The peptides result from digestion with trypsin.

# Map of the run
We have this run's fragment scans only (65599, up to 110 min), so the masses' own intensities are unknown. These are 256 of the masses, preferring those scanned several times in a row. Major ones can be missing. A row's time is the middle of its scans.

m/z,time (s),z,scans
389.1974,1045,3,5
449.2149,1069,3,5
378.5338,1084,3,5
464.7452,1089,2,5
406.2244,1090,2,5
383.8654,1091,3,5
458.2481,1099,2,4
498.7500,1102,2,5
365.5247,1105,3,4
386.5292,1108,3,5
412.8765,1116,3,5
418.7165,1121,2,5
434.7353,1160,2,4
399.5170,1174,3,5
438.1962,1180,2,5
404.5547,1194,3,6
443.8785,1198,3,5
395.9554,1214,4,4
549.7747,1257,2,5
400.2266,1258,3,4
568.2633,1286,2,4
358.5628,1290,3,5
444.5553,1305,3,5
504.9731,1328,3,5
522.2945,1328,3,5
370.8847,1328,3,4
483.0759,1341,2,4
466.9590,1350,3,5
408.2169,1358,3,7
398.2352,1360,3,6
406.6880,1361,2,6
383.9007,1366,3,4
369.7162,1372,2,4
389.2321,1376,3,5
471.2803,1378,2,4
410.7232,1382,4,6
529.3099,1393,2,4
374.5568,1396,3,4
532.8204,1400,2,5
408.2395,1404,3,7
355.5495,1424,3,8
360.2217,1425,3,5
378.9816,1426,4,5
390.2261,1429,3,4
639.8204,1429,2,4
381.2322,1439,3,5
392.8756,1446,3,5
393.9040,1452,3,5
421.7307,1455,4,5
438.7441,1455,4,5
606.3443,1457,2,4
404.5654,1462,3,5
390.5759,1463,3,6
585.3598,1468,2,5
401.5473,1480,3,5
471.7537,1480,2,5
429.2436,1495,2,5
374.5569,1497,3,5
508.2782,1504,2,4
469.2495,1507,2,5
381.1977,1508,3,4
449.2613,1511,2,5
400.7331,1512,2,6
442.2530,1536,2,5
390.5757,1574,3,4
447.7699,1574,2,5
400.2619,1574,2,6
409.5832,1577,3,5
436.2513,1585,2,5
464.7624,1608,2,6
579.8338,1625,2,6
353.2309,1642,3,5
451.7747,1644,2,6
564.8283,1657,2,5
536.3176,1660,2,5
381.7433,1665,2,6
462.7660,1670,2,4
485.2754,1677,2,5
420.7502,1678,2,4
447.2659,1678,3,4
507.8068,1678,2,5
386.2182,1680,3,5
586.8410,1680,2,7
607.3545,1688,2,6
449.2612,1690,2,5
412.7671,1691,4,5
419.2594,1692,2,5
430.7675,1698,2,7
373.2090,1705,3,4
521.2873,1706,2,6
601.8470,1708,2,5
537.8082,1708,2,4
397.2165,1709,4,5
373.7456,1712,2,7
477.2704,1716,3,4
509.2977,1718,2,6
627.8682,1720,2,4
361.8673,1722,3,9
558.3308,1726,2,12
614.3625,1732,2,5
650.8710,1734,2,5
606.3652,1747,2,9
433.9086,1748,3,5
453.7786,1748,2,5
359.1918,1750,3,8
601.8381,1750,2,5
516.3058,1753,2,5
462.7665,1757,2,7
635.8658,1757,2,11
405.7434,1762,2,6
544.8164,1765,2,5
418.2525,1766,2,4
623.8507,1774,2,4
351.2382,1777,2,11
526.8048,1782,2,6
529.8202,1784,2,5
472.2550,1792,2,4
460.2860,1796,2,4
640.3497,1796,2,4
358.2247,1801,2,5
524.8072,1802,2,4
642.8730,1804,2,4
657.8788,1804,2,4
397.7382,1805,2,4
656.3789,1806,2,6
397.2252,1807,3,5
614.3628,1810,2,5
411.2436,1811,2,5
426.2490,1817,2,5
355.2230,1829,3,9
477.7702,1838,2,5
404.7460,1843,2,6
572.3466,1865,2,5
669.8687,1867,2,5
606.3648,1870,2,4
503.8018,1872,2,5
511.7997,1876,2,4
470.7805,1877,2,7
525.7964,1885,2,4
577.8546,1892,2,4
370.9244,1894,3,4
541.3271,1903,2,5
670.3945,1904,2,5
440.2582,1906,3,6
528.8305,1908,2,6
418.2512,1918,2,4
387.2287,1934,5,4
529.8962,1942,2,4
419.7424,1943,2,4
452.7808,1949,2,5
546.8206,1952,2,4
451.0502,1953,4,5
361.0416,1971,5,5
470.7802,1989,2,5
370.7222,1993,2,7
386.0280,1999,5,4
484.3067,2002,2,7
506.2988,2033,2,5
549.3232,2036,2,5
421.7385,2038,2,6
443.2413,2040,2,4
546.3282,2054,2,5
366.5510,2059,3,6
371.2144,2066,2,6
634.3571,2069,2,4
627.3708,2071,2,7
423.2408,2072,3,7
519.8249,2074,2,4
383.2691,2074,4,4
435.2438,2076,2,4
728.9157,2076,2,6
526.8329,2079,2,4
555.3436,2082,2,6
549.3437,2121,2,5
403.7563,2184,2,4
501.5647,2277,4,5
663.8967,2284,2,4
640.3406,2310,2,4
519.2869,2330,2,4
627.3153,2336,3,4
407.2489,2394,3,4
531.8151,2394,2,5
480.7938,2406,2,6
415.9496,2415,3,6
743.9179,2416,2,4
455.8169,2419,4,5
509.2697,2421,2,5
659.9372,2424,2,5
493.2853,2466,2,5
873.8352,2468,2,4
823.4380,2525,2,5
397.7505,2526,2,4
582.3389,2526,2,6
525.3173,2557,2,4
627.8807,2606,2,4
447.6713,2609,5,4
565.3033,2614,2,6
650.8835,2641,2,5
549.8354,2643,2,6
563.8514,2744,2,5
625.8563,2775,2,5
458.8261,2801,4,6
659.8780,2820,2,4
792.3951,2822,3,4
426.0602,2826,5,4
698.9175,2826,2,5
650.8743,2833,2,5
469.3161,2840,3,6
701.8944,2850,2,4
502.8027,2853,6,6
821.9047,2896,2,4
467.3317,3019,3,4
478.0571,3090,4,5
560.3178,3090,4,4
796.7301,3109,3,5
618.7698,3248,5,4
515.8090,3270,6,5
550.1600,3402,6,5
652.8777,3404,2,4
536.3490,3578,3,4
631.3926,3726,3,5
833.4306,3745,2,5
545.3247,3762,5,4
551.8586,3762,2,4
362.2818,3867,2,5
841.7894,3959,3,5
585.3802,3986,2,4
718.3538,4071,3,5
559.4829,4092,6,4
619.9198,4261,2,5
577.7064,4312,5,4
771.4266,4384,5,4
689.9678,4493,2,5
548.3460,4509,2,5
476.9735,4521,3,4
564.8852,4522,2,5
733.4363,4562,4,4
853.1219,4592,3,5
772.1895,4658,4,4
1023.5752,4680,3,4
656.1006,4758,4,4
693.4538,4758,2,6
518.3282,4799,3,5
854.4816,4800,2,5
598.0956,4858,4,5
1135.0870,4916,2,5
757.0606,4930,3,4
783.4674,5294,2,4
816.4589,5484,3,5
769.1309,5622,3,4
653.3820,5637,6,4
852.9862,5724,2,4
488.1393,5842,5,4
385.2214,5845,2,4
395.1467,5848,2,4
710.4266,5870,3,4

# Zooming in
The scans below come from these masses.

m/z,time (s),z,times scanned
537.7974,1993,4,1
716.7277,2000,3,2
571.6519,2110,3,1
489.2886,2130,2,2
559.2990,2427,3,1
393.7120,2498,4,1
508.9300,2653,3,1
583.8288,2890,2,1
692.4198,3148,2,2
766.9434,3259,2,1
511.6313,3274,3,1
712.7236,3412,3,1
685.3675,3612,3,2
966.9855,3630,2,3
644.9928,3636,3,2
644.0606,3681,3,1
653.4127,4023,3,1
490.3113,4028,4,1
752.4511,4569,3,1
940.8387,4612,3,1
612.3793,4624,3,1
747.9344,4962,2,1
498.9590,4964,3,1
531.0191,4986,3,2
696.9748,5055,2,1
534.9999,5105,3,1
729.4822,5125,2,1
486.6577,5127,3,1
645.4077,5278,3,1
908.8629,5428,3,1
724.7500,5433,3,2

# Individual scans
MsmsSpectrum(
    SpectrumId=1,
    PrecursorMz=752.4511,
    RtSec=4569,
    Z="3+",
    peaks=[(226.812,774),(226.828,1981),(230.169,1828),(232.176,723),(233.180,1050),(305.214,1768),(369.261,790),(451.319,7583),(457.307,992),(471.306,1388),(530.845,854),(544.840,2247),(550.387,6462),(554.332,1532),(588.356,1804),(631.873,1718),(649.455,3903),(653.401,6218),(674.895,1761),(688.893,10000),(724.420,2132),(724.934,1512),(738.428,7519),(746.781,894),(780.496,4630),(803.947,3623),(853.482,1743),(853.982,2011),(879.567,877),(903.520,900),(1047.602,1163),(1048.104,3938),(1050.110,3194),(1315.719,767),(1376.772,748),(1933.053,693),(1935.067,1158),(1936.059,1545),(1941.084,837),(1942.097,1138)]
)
Potential peptides:
#1 (+304.21)-K(+304.21)GFFSSNVMVVK(+304.21) (high)
Matched peaks: 688.89: b7^2+ | 451.32: y1 | 738.43: b8^2+ | 550.39: y2 | 780.50: y4 | 649.46: y3 | 803.95: b9^2+ | 544.84: b4^2+ | 853.98: b10^2+ iso1 | 588.36: b5^2+ | 305.21: whole tag | 853.48: b10^2+ | 631.87: b6^2+ | 471.31: b3^2+ | 746.78: prec-NH3^3+ | 879.57: y5 | 369.26: b1^2+ | 1376.77: b7

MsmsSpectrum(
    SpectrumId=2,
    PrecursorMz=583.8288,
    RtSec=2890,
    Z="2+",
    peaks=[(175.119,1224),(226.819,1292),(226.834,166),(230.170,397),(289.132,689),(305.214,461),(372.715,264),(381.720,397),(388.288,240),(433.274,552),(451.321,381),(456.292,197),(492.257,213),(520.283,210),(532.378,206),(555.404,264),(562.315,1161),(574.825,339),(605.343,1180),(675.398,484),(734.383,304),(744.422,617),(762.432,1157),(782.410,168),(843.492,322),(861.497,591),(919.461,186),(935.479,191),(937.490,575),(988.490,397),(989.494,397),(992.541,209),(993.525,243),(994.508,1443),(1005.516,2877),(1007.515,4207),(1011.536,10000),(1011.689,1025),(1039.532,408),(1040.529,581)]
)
Potential peptides:
#1 (+304.21)-QEISVMR (high)
Matched peaks: 175.12: y1 | 605.34: y5 | 562.32: b2 | 762.43: b4 | 289.13: y2-NH3 | 744.42: b4-H2O | 861.50: b5 | 433.27: b1 | 675.40: b3 | 305.21: whole tag | 574.83: prec-H2O^2+ | 843.49: b5-H2O | 734.38: y6 | 492.26: y4 | 992.54: b6

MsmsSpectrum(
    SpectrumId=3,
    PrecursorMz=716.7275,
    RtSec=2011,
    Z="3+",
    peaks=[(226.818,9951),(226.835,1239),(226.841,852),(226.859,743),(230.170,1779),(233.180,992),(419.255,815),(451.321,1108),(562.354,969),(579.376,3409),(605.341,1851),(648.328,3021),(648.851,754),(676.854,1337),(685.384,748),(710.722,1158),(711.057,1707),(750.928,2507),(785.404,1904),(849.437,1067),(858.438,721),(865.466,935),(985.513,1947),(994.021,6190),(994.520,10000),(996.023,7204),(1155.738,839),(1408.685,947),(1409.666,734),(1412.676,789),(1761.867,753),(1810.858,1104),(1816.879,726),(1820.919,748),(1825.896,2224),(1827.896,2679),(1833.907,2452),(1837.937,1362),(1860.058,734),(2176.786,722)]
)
Potential peptides:
#1 (+304.21)-NNDK(+304.21)ESTGDQK(+304.21) (high)
Matched peaks: 579.38: y2 | 648.33: b3 | 750.93: y8^2+ | 785.40: b9^2+ | 605.34: b5^2+ | 711.06: prec-NH3^3+ | 710.72: prec-H2O^3+ | 451.32: y1 | 849.44: b10^2+ | 562.35: y2-NH3 | 865.47: y10^2+ | 419.26: b1 | 648.85: b6^2+

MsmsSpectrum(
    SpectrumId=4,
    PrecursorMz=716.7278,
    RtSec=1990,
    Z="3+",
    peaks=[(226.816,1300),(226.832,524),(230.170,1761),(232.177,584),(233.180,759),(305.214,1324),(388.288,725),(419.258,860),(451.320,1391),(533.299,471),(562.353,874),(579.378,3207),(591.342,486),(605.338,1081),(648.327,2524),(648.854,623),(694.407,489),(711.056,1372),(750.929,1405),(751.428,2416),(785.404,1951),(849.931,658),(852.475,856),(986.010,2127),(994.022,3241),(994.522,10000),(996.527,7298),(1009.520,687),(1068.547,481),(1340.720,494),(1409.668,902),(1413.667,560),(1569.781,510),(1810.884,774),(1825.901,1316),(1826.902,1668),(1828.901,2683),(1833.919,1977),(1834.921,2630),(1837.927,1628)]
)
Same precursor as scan 3 and at about the same time. The peaks in common include scan 3's b1, b3, b5^2+, b6^2+, b9^2+, y1, y2 and y8^2+.
Potential peptides:
#1 (+304.21)-NNDK(+304.21)ESTGDQK(+304.21) (high)
Matched peaks: 579.38: y2 | 648.33: b3 | 751.43: y4 | 785.40: b9^2+ | 750.93: y8^2+ | 451.32: y1 | 711.06: prec-NH3^3+ | 305.21: whole tag | 605.34: b5^2+ | 562.35: y2-NH3 | 419.26: b1 | 852.48: y5 | 648.85: b6^2+ | 694.41: y3 | 1068.55: y7 | 533.30: b2

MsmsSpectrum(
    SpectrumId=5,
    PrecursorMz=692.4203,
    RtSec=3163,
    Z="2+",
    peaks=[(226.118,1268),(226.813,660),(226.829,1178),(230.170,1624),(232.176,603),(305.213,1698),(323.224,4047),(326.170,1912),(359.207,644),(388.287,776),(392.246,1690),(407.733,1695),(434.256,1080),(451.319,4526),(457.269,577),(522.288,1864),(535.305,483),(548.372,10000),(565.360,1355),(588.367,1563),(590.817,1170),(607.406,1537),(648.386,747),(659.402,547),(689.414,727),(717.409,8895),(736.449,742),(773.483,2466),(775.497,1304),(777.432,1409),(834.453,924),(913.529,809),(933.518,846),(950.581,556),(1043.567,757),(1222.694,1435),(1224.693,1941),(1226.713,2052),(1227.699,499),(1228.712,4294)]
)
Potential peptides:
#1 (+304.21)-ETLEGVK(+304.21) (high)
Matched peaks: 451.32: y1 | 305.21: whole tag | 607.41: y3 | 777.43: b4 | 434.26: b1 | 834.45: b5 | 933.52: b6 | 648.39: b3 | 736.45: y4 | 950.58: y6 | 535.31: b2

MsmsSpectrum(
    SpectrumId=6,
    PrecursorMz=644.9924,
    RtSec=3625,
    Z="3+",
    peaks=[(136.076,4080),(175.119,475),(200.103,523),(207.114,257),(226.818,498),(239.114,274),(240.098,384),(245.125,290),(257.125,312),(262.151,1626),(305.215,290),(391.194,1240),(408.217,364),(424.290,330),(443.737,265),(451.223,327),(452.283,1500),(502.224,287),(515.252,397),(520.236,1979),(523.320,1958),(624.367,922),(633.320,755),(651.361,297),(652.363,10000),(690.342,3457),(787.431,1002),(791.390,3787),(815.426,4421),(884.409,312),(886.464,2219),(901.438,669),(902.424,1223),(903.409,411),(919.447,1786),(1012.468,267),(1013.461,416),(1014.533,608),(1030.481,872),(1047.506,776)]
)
Potential peptides:
#1 (+304.21)-FAEYAQQTGIEESR (high)
Matched peaks: 652.36: b3 | 815.43: b4 | 136.08: imm(Y) | 791.39: y7 | 690.34: y6 | 886.46: b5 | 520.24: y4 | 523.32: b2 | 919.45: y8 | 262.15: y2 | 452.28: b1 | 391.19: y3 | 902.42: y8-NH3 | 787.43: a4 | 624.37: a3 | 1030.48: y9-NH3 | 1047.51: y9 | 633.32: y5 | 901.44: y8-H2O | 200.10: int. AQ | 175.12: y1 | 515.25: y9-H2O^2+ | 424.29: a1 | 451.22: y8-H2O^2+ | 257.13: int. QQ | 245.13: y2-NH3 | 305.22: whole tag | 502.22: y4-H2O

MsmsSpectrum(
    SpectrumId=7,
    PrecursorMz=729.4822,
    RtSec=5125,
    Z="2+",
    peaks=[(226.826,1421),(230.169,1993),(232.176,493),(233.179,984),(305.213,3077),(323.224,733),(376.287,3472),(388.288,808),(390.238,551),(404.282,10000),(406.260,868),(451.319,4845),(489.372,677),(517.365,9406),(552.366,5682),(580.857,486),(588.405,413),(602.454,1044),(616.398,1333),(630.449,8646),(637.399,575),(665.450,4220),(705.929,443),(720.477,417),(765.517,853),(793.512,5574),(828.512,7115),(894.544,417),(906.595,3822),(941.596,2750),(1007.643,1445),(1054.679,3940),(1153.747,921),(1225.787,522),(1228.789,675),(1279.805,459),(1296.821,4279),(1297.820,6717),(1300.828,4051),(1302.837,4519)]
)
Potential peptides:
#1 (+304.21)-VLIYLTK(+304.21) (high)
Matched peaks: 404.28: b1 | 517.37: b2 | 630.45: b3 | 828.51: y4 | 552.37: y2 | 793.51: b4 | 451.32: y1 | 665.45: y3 | 1054.68: y6 | 906.60: b5 | 376.29: a1 | 305.21: whole tag | 941.60: y5 | 1007.64: b6 | 602.45: a3 | 765.52: a4 | 489.37: a2 | 390.24: int. LIY | 720.48: prec-H2O^2+

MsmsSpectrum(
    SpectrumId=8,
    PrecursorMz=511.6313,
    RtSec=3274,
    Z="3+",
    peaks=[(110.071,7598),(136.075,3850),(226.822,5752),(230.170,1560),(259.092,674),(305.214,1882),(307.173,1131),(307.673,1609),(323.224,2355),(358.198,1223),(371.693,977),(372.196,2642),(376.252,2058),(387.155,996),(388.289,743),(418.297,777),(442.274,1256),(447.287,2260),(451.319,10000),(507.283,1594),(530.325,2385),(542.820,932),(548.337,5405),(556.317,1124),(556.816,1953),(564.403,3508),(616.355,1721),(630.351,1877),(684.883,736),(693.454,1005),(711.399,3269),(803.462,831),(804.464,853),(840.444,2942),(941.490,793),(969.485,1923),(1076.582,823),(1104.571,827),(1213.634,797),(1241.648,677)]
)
Potential peptides:
#1 (+304.21)-AATYEQ(+0.98)IK(+304.21) (high)
Matched peaks: 451.32: y1 | 548.34: b3 | 136.08: imm(Y) | 564.40: y2 | 711.40: b4 | 840.44: b5 | 530.33: b3-H2O | 447.29: b2 | 376.25: b1 | 969.49: b6 | 305.21: whole tag | 693.45: y3 | 941.49: a6 | 259.09: int. EQ(+0.98)

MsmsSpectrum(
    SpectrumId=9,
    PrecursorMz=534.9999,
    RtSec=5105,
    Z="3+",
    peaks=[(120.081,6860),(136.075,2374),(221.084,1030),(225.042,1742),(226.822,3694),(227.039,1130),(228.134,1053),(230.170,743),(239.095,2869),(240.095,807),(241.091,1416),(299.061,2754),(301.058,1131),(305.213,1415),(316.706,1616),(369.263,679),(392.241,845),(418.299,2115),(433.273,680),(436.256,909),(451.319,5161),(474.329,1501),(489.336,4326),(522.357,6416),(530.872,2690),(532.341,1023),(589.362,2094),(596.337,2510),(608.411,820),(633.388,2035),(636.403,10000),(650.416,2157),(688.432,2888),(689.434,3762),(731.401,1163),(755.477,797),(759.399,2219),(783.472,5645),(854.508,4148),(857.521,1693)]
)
Potential peptides:
#1 (+304.21)-LAFFAVQAK(+304.21) (high)
Matched peaks: 636.40: b3 | 120.08: imm(F) | 522.36: y2 | 783.47: b4 | 451.32: y1 | 489.34: b2 | 854.51: b5 | 650.42: y3 | 418.30: b1 | 633.39: y3-NH3 | 305.21: whole tag | 228.13: int. VQ | 608.41: a3 | 755.48: a4

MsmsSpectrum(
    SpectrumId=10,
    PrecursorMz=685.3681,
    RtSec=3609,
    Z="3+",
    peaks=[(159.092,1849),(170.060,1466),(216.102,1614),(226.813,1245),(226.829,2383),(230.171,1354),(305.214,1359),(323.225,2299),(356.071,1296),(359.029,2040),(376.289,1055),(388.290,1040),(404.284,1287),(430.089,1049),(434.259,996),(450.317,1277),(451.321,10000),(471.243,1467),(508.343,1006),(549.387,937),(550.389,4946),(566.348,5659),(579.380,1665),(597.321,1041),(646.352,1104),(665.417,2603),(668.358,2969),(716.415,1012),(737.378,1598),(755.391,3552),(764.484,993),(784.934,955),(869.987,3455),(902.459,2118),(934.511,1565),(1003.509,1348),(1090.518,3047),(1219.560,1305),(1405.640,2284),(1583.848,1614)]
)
Potential peptides:
#1 WEGITRPYSAEDVVK(+304.21) (high)
Matched peaks: 451.32: y1 | 550.39: y2 | 869.99: y13^2+ | 1405.64: b12 | 159.09: imm(W) | 934.51: y14^2+ | 305.21: whole tag | 1003.51: b8 | 764.48: y4 | 784.93: y11^2+
Further peaks fit a co-eluting peptide: (+304.21)-EYASFTQEQVDK(+304.21), charge 3, m/z 685.03; its peaks: 566.35: y2 | 597.32: b2 | 665.42: y3 | 668.36: b3 | 755.39: b4 | 902.46: b5

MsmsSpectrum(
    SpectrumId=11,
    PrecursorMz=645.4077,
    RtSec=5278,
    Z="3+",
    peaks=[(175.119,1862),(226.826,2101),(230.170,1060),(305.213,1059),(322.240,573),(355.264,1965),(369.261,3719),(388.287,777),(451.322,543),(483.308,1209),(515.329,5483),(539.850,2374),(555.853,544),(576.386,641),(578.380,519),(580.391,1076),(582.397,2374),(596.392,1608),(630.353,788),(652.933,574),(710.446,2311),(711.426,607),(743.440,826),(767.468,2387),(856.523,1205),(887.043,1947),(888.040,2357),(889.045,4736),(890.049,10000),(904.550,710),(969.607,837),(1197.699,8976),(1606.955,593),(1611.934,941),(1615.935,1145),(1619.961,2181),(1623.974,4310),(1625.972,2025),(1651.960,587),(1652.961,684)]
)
Potential peptides:
#1 (+304.21)-K(+304.21)PMILLDNILR (high)
Matched peaks: 1197.70: y10 | 515.33: y4 | 369.26: b1^2+ | 767.47: b8^2+ | 539.85: b4^2+ | 710.45: b7^2+ | 175.12: y1 | 596.39: b5^2+ | 483.31: b3^2+ | 856.52: y7 | 305.21: whole tag | 969.61: y8 | 743.44: y6 | 630.35: y5 | 652.93: b6^2+

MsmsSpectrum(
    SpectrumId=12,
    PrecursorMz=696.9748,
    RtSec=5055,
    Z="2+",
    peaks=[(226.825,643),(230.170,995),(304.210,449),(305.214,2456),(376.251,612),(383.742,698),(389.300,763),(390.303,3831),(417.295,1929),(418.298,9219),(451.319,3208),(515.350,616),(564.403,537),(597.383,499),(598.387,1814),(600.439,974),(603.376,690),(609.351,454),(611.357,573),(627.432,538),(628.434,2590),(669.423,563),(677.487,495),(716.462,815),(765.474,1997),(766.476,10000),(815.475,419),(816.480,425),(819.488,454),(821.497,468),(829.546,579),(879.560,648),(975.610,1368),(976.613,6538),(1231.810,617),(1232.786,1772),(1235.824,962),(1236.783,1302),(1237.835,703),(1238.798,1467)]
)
Potential peptides:
#1 (+304.21)-ALNILLK(+304.21) (low)
#2 (+304.21)-AINLILK(+304.21) (very low)
The sequence fits with Ile and with Leu.
Matched peaks, assuming the first: 451.32: y1 | 305.21: whole tag | 716.46: b4 | 603.38: b3 | 376.25: b1 | 829.55: b5 | 564.40: y2 | 677.49: y3

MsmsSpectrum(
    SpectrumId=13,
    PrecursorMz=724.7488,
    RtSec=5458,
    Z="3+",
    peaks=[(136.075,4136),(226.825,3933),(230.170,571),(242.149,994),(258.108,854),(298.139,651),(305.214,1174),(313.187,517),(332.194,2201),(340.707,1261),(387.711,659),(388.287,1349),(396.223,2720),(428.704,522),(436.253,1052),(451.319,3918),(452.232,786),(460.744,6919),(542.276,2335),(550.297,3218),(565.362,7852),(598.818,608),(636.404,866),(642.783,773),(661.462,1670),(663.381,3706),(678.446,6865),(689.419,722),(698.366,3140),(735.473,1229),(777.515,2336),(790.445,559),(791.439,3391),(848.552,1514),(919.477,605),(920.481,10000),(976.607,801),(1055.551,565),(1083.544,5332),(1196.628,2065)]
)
Potential peptides:
#1 (+304.21)-MNLQEYLQAVINK(+304.21) (high)
Matched peaks: 920.48: b5 | 565.36: y2 | 678.45: y3 | 1083.54: b6 | 136.08: imm(Y) | 451.32: y1 | 663.38: b3 | 791.44: b4 | 550.30: b2 | 777.52: y4 | 1196.63: b7 | 848.55: y5 | 305.21: whole tag | 436.25: b1 | 242.15: int. LQ | 258.11: int. QE | 976.61: y6 | 1055.55: a6 | 313.19: int. LQA

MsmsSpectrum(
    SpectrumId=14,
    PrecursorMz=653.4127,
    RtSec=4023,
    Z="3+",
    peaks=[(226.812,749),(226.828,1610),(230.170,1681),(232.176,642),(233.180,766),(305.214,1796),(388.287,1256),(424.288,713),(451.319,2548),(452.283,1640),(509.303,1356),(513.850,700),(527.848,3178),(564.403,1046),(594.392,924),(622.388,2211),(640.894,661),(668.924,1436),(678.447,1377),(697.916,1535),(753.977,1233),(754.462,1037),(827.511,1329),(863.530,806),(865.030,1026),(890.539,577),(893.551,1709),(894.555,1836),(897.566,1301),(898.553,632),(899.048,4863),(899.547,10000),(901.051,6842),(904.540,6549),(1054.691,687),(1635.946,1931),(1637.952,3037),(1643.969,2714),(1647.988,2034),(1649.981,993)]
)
Potential peptides:
#1 (+304.21)-FGIK(+304.21)PENLK(+304.21) (high)
Matched peaks: 904.54: y5 | 527.85: b4^2+ | 451.32: y1 | 622.39: b3 | 305.21: whole tag | 452.28: b1 | 697.92: b7^2+ | 668.92: y6^2+ | 678.45: y3 | 509.30: b2 | 753.98: y8^2+ | 564.40: y2 | 754.46: b8^2+ | 594.39: a3 | 424.29: a1 | 1054.69: b4 | 640.89: b6^2+

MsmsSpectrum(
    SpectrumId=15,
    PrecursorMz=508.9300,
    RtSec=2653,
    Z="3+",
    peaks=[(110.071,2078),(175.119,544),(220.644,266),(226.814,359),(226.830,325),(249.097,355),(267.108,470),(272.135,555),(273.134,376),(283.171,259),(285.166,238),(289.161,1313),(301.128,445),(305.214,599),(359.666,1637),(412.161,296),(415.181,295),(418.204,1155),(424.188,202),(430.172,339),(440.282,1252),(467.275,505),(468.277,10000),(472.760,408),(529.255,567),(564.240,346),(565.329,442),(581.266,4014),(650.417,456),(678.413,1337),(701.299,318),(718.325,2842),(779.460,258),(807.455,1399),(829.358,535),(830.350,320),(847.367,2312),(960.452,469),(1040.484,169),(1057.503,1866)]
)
Potential peptides:
#1 (+304.21)-YPIEHYENR (high)
Matched peaks: 468.28: b1 | 581.27: y4 | 718.33: y5 | 847.37: y6 | 110.07: imm(H) | 1057.50: y8 | 359.67: y5^2+ | 807.46: b4 | 678.41: b3 | 289.16: y2 | 440.28: a1 | 418.20: y3 | 305.21: whole tag | 529.26: y8^2+ | 272.14: y2-NH3 | 175.12: y1 | 829.36: y6-H2O | 267.11: int. EH | 960.45: y7 | 650.42: a3 | 301.13: int. HY | 565.33: b2 | 472.76: b5^2+ | 273.13: int. HY-CO | 249.10: int. EH-H2O | 564.24: y4-NH3 | 430.17: int. EHY | 701.30: y5-NH3 | 412.16: int. EHY-H2O | 415.18: y6-H2O^2+ | 779.46: a4 | 424.19: y6^2+ | 1040.48: y8-NH3

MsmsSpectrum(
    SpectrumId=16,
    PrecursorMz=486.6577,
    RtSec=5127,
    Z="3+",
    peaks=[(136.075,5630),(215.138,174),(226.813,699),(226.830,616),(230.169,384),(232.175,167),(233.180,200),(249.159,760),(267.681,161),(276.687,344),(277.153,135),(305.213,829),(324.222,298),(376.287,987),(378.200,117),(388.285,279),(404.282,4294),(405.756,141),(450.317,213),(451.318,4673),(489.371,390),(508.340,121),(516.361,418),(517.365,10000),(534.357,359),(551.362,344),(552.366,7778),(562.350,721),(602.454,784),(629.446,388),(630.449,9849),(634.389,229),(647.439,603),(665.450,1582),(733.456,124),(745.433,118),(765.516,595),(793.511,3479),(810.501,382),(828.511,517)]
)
The same neutral mass as scan 7, at another charge and at about the same time. Shared peaks include that scan's b1, b2, b3, b4, y1, y2, y3 and y4.
Potential peptides:
#1 (+304.21)-VLIYLTK(+304.21) (high)
Matched peaks: 517.37: b2 | 630.45: b3 | 552.37: y2 | 136.08: imm(Y) | 451.32: y1 | 404.28: b1 | 793.51: b4 | 665.45: y3 | 376.29: a1 | 305.21: whole tag | 602.45: a3 | 249.16: int. IY-CO | 647.44: y3-H2O | 765.52: a4 | 828.51: y4 | 489.37: a2 | 810.50: y4-H2O | 534.36: y2-H2O | 276.69: y2^2+ | 324.22: y3-H2O^2+ | 215.14: int. LT | 267.68: y2-H2O^2+ | 405.76: y4-H2O^2+ | 277.15: int. IY | 378.20: int. YLT

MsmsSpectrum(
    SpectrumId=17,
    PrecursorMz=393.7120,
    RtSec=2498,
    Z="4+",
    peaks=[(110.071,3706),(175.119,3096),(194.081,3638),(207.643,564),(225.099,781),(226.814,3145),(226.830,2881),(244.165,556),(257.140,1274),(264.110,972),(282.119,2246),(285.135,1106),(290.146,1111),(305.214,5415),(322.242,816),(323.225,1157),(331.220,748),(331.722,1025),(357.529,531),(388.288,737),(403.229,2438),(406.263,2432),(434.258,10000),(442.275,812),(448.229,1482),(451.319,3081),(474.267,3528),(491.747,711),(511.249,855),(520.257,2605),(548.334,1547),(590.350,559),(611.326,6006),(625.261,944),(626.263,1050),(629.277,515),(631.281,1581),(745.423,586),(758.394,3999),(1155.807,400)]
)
Potential peptides:
#1 (+304.21)-EVGSHFHALDR (high)
Matched peaks: 434.26: b1 | 611.33: y5 | 305.21: whole tag | 758.39: y6 | 110.07: imm(H) | 474.27: y4 | 175.12: y1 | 520.26: y9^2+ | 403.23: y3 | 406.26: a1 | 282.12: int. GSH | 448.23: y7^2+ | 257.14: int. HF-CO | 290.15: y2 | 285.14: int. HF | 264.11: int. GSH-H2O | 511.25: y9-H2O^2+ | 225.10: int. SH | 491.75: y8^2+ | 590.35: b3

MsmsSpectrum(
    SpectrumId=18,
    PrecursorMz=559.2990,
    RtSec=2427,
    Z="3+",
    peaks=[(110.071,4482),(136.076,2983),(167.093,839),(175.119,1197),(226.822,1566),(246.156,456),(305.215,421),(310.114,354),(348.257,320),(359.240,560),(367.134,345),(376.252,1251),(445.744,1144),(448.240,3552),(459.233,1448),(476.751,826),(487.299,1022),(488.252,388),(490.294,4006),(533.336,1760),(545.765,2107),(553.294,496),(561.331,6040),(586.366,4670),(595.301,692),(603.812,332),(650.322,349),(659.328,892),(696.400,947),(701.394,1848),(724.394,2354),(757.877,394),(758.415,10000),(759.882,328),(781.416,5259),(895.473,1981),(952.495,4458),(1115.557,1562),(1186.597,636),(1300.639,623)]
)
Potential peptides:
#1 (+304.21)-ANAYGHGDVQLAR (high)
Matched peaks: 758.42: y7 | 561.33: b3 | 781.42: b5 | 586.37: y5 | 110.07: imm(H) | 952.50: y9 | 490.29: b2 | 448.24: y8^2+ | 136.08: imm(Y) | 724.39: b4 | 545.77: b8^2+ | 895.47: y8 | 701.39: y6 | 533.34: a3 | 1115.56: y10 | 376.25: b1 | 175.12: y1 | 487.30: y4 | 696.40: a4 | 659.33: b10^2+ | 476.75: y9^2+ | 595.30: b9^2+ | 1186.60: y11 | 1300.64: y12 | 359.24: y3 | 553.29: prec-H2O^3+ | 246.16: y2 | 305.22: whole tag | 488.25: b7^2+ | 310.11: int. HGD | 650.32: b10-H2O^2+ | 367.13: int. GHGD | 348.26: a1

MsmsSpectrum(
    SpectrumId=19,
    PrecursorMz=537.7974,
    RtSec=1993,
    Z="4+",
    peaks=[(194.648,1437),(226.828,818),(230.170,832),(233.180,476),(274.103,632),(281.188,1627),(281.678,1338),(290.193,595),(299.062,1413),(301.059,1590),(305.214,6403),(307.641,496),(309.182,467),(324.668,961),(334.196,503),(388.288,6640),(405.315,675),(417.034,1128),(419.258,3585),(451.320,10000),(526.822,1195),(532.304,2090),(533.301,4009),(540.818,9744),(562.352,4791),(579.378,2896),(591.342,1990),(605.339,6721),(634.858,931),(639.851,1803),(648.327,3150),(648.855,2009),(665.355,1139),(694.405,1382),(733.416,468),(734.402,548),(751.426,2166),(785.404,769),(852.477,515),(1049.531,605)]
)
Same neutral mass as scan 3, at another charge and at about the same time. Shared peaks include scan 3's b1, b3, b5^2+, b6^2+, b9^2+, y1 and y2.
Potential peptides:
#1 (+304.21)-NNDK(+304.21)ESTGDQK(+304.21) (high)
Matched peaks: 451.32: y1 | 540.82: b4^2+ | 605.34: b5^2+ | 305.21: whole tag | 562.35: y2-NH3 | 533.30: b2 | 419.26: b1 | 648.33: b3 | 579.38: y2 | 751.43: y4 | 532.30: b4-NH3^2+ | 648.86: b6^2+ | 639.85: b6-H2O^2+ | 694.41: y3 | 281.68: y2-NH3^2+ | 785.40: b9^2+ | 274.10: int. TGD | 290.19: y2^2+ | 734.40: y4-NH3 | 852.48: y5 | 733.42: y4-H2O

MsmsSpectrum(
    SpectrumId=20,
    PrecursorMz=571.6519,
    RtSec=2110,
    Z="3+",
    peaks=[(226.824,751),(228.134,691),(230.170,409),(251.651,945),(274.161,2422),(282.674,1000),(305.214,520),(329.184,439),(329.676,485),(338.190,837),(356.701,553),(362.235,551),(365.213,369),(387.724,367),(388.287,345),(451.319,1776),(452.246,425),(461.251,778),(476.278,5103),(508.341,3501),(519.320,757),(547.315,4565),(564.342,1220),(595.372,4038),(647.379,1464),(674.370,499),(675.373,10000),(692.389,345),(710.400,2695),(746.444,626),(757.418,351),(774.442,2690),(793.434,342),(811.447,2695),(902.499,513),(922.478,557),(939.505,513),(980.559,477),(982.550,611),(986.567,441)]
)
Potential peptides:
#1 (+304.21)-GNAQVQTDSGK(+304.21) (high)
Matched peaks: 675.37: b4 | 476.28: b2 | 547.32: b3 | 595.37: y3 | 508.34: y2 | 710.40: y4 | 811.45: y5 | 774.44: b5 | 451.32: y1 | 647.38: a4 | 461.25: y6-H2O^2+ | 519.32: a3 | 228.13: int. QV | 746.44: a5 | 922.48: y6-NH3 | 362.24: b1 | 305.21: whole tag | 902.50: b6 | 939.51: y6 | 757.42: b5-NH3 | 692.39: y4-H2O | 793.43: y5-H2O

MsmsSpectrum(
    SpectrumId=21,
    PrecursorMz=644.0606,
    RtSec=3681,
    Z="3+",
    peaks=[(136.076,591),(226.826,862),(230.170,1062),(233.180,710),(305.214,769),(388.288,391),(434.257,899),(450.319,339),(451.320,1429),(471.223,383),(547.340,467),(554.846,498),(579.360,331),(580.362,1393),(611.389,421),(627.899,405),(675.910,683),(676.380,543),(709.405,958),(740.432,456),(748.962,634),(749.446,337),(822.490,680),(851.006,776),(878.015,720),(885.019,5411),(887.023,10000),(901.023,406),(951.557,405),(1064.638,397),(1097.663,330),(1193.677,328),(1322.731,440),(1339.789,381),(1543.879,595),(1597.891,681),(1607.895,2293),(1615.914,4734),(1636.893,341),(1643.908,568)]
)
Potential peptides:
#1 (+304.21)-ELEK(+304.21)LEEK(+304.21) (high)
Matched peaks: 451.32: y1 | 580.36: y2 | 709.41: y3 | 434.26: b1 | 305.21: whole tag | 675.91: b6^2+ | 822.49: y4 | 748.96: y7^2+ | 676.38: b3 | 554.85: b4^2+ | 547.34: b2 | 740.43: b7^2+ | 611.39: b5^2+ | 627.90: y5^2+

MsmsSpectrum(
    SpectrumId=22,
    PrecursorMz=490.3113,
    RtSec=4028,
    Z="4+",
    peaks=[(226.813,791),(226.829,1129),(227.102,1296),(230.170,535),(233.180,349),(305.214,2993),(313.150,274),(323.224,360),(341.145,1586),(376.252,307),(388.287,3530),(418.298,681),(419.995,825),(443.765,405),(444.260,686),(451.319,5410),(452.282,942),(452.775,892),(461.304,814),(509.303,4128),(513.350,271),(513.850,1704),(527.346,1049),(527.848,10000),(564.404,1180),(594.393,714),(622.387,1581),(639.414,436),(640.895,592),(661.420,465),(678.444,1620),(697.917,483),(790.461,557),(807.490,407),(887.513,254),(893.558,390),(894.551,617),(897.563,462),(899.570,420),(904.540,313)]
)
The same neutral mass as scan 14, at another charge and at about the same time. Recurring here: scan 14's b3, b4^2+, b6^2+, b7^2+, y1, y2, y3 and y5.
Potential peptides:
#1 (+304.21)-FGIK(+304.21)PENLK(+304.21) (high)
Matched peaks: 527.85: b4^2+ | 451.32: y1 | 509.30: b2 | 305.21: whole tag | 678.44: y3 | 341.15: int. PEN | 622.39: b3 | 227.10: int. PE | 564.40: y2 | 452.28: b1 | 452.78: y5^2+ | 594.39: a3 | 444.26: y5-NH3^2+ | 640.90: b6^2+ | 790.46: y4-NH3 | 697.92: b7^2+ | 661.42: y3-NH3 | 807.49: y4 | 443.77: y5-H2O^2+ | 904.54: y5 | 887.51: y5-NH3

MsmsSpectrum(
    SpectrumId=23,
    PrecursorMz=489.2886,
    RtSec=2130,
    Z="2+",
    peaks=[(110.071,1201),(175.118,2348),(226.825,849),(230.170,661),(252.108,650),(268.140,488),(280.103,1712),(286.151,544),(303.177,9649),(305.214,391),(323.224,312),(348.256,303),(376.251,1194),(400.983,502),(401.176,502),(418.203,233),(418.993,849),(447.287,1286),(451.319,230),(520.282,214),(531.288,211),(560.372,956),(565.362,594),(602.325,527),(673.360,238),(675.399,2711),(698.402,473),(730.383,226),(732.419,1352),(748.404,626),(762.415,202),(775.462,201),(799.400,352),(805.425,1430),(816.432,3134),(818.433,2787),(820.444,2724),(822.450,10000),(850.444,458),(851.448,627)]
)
Potential peptides:
#1 (+304.21)-AALDGAR (fairly high)
Matched peaks: 303.18: y3 | 675.40: b4 | 175.12: y1 | 732.42: b5 | 447.29: b2 | 376.25: b1 | 560.37: b3 | 286.15: y3-NH3 | 602.33: y6 | 401.18: y4-NH3 | 305.21: whole tag | 348.26: a1 | 418.20: y4 | 531.29: y5

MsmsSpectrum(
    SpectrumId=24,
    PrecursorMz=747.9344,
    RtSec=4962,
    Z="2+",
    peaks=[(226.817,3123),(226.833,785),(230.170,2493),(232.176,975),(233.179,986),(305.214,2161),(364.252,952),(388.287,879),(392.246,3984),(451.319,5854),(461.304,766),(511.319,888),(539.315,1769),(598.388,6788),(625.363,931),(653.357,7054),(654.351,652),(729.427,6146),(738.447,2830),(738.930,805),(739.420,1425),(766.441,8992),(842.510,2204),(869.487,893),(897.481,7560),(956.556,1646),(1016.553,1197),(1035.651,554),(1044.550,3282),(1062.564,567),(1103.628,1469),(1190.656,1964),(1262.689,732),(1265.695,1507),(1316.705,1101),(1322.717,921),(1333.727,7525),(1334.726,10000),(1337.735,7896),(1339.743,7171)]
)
Potential peptides:
#1 (+304.21)-SFNLMFK(+304.21) (high)
Matched peaks: 766.44: b4 | 897.48: b5 | 653.36: b3 | 598.39: y2 | 729.43: y3 | 451.32: y1 | 392.25: b1 | 1044.55: b6 | 738.45: a4 | 842.51: y4 | 305.21: whole tag | 539.32: b2 | 956.56: y5 | 1103.63: y6 | 739.42: prec-NH3^2+ | 1016.55: a6 | 364.25: a1 | 625.36: a3 | 869.49: a5 | 511.32: a2 | 738.93: prec-H2O^2+

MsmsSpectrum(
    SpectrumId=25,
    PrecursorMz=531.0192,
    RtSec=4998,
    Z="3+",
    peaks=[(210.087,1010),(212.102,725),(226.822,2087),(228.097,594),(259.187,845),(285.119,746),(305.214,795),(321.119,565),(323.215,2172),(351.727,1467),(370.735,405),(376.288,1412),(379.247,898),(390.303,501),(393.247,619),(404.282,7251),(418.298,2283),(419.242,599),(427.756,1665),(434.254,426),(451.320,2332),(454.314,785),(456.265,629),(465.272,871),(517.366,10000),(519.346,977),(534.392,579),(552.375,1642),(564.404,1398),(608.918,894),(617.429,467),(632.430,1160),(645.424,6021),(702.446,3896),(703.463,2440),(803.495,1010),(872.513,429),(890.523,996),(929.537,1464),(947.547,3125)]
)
Potential peptides:
#1 (+304.21)-LTIAPNLLK(+304.21) (high)
Matched peaks: 703.46: b4 | 451.32: y1 | 418.30: b1 | 564.40: y2 | 632.43: b3 | 519.35: b2 | 305.21: whole tag | 390.30: a1

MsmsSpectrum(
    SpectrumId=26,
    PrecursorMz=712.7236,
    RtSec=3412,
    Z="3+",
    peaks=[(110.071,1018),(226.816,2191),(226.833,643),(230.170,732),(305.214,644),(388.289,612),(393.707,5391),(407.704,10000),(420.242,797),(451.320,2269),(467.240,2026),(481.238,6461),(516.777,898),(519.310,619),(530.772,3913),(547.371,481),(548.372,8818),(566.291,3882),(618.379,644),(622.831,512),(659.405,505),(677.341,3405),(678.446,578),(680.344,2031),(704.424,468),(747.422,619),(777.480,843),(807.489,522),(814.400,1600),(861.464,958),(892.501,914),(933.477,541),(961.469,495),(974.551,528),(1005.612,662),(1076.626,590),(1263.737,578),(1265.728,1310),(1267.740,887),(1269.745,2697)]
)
Potential peptides:
#1 (+304.21)-EQDHFVALDTQPK(+304.21) (high)
Matched peaks: 407.70: b4^2+ | 548.37: y2 | 481.24: b5^2+ | 530.77: b6^2+ | 566.29: b7^2+ | 677.34: b3 | 451.32: y1 | 680.34: b9^2+ | 814.40: b4 | 110.07: imm(H) | 892.50: y5 | 777.48: y4 | 305.21: whole tag | 1076.63: y7 | 933.48: a5 | 622.83: b8^2+ | 659.41: y3-NH3 | 961.47: b5
Further peaks fit a co-eluting peptide: (+304.21)-DVVENIK(+304.21), charge 2, m/z 712.93; its peaks: 519.31: b2 | 618.38: b3 | 678.45: y3 | 747.42: b4 | 807.49: y4 | 861.46: b5 | 974.55: b6

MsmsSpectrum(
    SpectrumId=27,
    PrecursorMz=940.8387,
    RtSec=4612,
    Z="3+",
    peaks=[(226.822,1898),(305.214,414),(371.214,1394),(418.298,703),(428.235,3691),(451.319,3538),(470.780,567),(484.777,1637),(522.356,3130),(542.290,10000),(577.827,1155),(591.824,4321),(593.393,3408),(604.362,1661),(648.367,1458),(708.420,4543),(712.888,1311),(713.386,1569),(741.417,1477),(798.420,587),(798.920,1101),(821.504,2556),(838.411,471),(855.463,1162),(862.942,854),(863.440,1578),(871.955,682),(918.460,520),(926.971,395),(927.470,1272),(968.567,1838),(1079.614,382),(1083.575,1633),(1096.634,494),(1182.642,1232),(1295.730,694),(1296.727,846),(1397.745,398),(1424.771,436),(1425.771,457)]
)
Potential peptides:
#1 (+304.21)-LGEHNIDVLEGNEQFIN(+0.98)AAK(+304.21) (high)
Matched peaks: 542.29: b7^2+ | 708.42: y4 | 591.82: b8^2+ | 428.24: b5^2+ | 451.32: y1 | 593.39: y3 | 522.36: y2 | 821.50: y5 | 604.36: b3 | 484.78: b6^2+ | 1083.58: b7 | 863.44: b13^2+ iso1 | 713.39: b10^2+ iso1 | 741.42: b4 | 648.37: b9^2+ | 371.21: b4^2+ | 712.89: b10^2+ | 1182.64: b8 | 855.46: b5 | 798.92: b12^2+ iso1 | 862.94: b13^2+ | 1296.73: b9 iso1 | 418.30: b1 | 1295.73: b9 | 798.42: b12^2+ | 918.46: b14-NH3^2+ | 1096.63: y7 | 1425.77: b10 iso1 | 1424.77: b10 | 305.21: whole tag | 926.97: b14^2+

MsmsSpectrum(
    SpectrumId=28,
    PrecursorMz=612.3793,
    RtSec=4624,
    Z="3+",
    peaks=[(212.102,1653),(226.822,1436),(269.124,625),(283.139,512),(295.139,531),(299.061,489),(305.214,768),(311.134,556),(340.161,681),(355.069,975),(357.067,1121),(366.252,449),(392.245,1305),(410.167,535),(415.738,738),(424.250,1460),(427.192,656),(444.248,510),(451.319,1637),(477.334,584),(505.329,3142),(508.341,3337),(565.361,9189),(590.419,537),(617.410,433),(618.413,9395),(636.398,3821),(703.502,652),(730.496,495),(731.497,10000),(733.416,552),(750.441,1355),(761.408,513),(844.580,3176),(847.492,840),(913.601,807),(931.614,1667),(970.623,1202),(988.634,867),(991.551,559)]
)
Potential peptides:
#1 (+304.21)-SILLLSGPNAGGK(+304.21) (high)
Matched peaks: 731.50: b4 | 618.41: b3 | 565.36: y3 | 636.40: y4 | 508.34: y2 | 844.58: b5 | 505.33: b2 | 931.61: b6 | 212.10: int. PN | 451.32: y1 | 424.25: y6^2+ | 750.44: y5 | 392.25: b1 | 970.62: b7-H2O | 988.63: b7 | 847.49: y6 | 913.60: b6-H2O | 305.21: whole tag | 415.74: y6-NH3^2+ | 340.16: int. GPNA | 703.50: a4 | 269.12: int. GPN | 477.33: a2 | 991.55: y8 | 733.42: y5-NH3 | 590.42: a3 | 283.14: int. PNA | 444.25: y7-NH3^2+

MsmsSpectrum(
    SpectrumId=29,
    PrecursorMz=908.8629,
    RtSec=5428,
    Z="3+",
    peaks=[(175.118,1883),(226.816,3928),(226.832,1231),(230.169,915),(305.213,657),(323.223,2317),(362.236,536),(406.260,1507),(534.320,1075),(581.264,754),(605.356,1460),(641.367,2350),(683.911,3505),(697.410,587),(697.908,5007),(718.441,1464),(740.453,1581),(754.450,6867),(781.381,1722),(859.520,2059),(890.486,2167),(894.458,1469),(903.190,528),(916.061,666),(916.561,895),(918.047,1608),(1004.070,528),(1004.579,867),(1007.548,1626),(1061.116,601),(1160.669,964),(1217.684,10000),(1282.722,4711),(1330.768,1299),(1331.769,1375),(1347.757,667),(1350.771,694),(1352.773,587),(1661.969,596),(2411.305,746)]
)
Potential peptides: no confident match

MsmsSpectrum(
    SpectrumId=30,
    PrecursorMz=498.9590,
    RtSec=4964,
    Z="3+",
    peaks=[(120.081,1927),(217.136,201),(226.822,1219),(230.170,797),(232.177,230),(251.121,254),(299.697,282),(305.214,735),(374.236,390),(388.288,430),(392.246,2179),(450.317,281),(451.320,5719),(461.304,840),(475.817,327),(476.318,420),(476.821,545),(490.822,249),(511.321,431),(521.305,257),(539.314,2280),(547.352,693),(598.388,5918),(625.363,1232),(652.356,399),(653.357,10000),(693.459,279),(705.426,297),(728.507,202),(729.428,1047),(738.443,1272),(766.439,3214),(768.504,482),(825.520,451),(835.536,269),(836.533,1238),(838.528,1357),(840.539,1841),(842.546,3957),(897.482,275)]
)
The same neutral mass as scan 24, at another charge and at about the same time. Recurring here: that scan's b1, b2, b3, b4, b5, y1, y2 and y3.
Potential peptides:
#1 (+304.21)-SFNLMFK(+304.21) (high)
Matched peaks: 653.36: b3 | 598.39: y2 | 451.32: y1 | 766.44: b4 | 539.31: b2 | 392.25: b1 | 120.08: imm(F) | 738.44: a4 | 625.36: a3 | 729.43: y3 | 305.21: whole tag | 511.32: a2 | 299.70: y2^2+ | 897.48: b5 | 521.31: b2-H2O

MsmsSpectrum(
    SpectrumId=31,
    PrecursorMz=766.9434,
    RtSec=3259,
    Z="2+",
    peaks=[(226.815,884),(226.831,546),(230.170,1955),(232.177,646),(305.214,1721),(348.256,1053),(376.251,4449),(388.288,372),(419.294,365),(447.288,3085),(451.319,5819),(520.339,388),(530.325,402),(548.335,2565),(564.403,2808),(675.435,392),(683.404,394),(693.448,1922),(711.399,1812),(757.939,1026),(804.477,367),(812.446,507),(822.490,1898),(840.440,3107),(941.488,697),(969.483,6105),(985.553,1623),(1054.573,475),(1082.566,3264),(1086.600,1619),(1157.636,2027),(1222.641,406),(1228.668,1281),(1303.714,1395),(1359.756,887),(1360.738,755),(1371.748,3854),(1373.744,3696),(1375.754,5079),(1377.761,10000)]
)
Same neutral mass as scan 8, in a different charge state and at about the same time. The peaks in common include scan 8's b2, b3, b4, b5, b6, y1, y2 and y3.
Potential peptides:
#1 (+304.21)-AATYEQ(+0.98)IK(+304.21) (high)
Matched peaks: 969.48: b6 | 451.32: y1 | 376.25: b1 | 1082.57: b7 | 840.44: b5 | 447.29: b2 | 564.40: y2 | 548.34: b3 | 1157.64: y7 | 693.45: y3 | 822.49: y4 | 711.40: b4 | 305.21: whole tag | 985.55: y5 | 1086.60: y6 | 348.26: a1 | 757.94: prec-H2O^2+ | 941.49: a6 | 812.45: a5 | 1054.57: a7 | 530.33: b3-H2O | 683.40: a4 | 675.44: y3-H2O | 520.34: a3 | 804.48: y4-H2O | 419.29: a2

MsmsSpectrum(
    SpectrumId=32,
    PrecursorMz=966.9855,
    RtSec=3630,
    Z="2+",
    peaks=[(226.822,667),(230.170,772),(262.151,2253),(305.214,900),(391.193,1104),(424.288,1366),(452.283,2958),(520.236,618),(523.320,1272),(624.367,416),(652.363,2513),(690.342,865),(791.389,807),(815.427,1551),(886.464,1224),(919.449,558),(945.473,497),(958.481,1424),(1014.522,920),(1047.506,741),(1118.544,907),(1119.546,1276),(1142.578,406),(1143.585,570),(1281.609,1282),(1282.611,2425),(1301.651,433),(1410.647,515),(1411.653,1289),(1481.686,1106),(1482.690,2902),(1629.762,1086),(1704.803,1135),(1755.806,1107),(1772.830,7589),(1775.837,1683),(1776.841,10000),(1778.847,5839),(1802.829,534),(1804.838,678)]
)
Same neutral mass as scan 6, at another charge and at about the same time. Recurring here: that scan's b5, y2, y3, y4, y6, y7, y8 and y9.
Potential peptides:
#1 (+304.21)-FAEYAQQTGIEESR (high)
Matched peaks: 452.28: b1 | 652.36: b3 | 262.15: y2 | 815.43: b4 | 424.29: a1 | 1281.61: y11 | 523.32: b2 | 886.46: b5 | 1481.69: y13 | 391.19: y3 | 1014.52: b6 | 1118.54: y10 | 305.21: whole tag | 690.34: y6 | 791.39: y7 | 1047.51: y9 | 520.24: y4 | 1143.59: b7 iso1 | 919.45: y8 | 1410.65: y12 | 624.37: a3 | 1142.58: b7

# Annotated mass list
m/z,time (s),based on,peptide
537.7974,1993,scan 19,(+304.21)-NNDK(+304.21)ESTGDQK(+304.21)
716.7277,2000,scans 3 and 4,(+304.21)-NNDK(+304.21)ESTGDQK(+304.21)
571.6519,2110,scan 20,(+304.21)-GNAQVQTDSGK(+304.21)
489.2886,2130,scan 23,(+304.21)-AALDGAR
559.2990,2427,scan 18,(+304.21)-ANAYGHGDVQLAR
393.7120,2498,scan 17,(+304.21)-EVGSHFHALDR
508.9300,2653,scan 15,(+304.21)-YPIEHYENR
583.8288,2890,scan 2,(+304.21)-QEISVMR
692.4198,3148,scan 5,(+304.21)-ETLEGVK(+304.21)
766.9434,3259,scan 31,(+304.21)-AATYEQ(+0.98)IK(+304.21)
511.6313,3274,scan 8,(+304.21)-AATYEQ(+0.98)IK(+304.21)
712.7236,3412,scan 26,(+304.21)-EQDHFVALDTQPK(+304.21)
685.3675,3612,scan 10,WEGITRPYSAEDVVK(+304.21)
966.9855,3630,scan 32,(+304.21)-FAEYAQQTGIEESR
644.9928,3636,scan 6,(+304.21)-FAEYAQQTGIEESR
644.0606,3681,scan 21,(+304.21)-ELEK(+304.21)LEEK(+304.21)
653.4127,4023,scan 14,(+304.21)-FGIK(+304.21)PENLK(+304.21)
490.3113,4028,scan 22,(+304.21)-FGIK(+304.21)PENLK(+304.21)
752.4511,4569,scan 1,(+304.21)-K(+304.21)GFFSSNVMVVK(+304.21)
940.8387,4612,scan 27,(+304.21)-LGEHNIDVLEGNEQFIN(+0.98)AAK(+304.21)
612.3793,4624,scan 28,(+304.21)-SILLLSGPNAGGK(+304.21)
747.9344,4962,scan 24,(+304.21)-SFNLMFK(+304.21)
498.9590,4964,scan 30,(+304.21)-SFNLMFK(+304.21)
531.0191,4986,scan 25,(+304.21)-LTIAPNLLK(+304.21)
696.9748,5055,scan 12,(+304.21)-ALNILLK(+304.21) (I or L uncertain)
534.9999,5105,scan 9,(+304.21)-LAFFAVQAK(+304.21)
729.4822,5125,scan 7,(+304.21)-VLIYLTK(+304.21)
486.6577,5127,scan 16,(+304.21)-VLIYLTK(+304.21)
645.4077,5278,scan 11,(+304.21)-K(+304.21)PMILLDNILR
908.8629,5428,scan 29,unlabelled
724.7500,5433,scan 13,(+304.21)-MNLQEYLQAVINK(+304.21)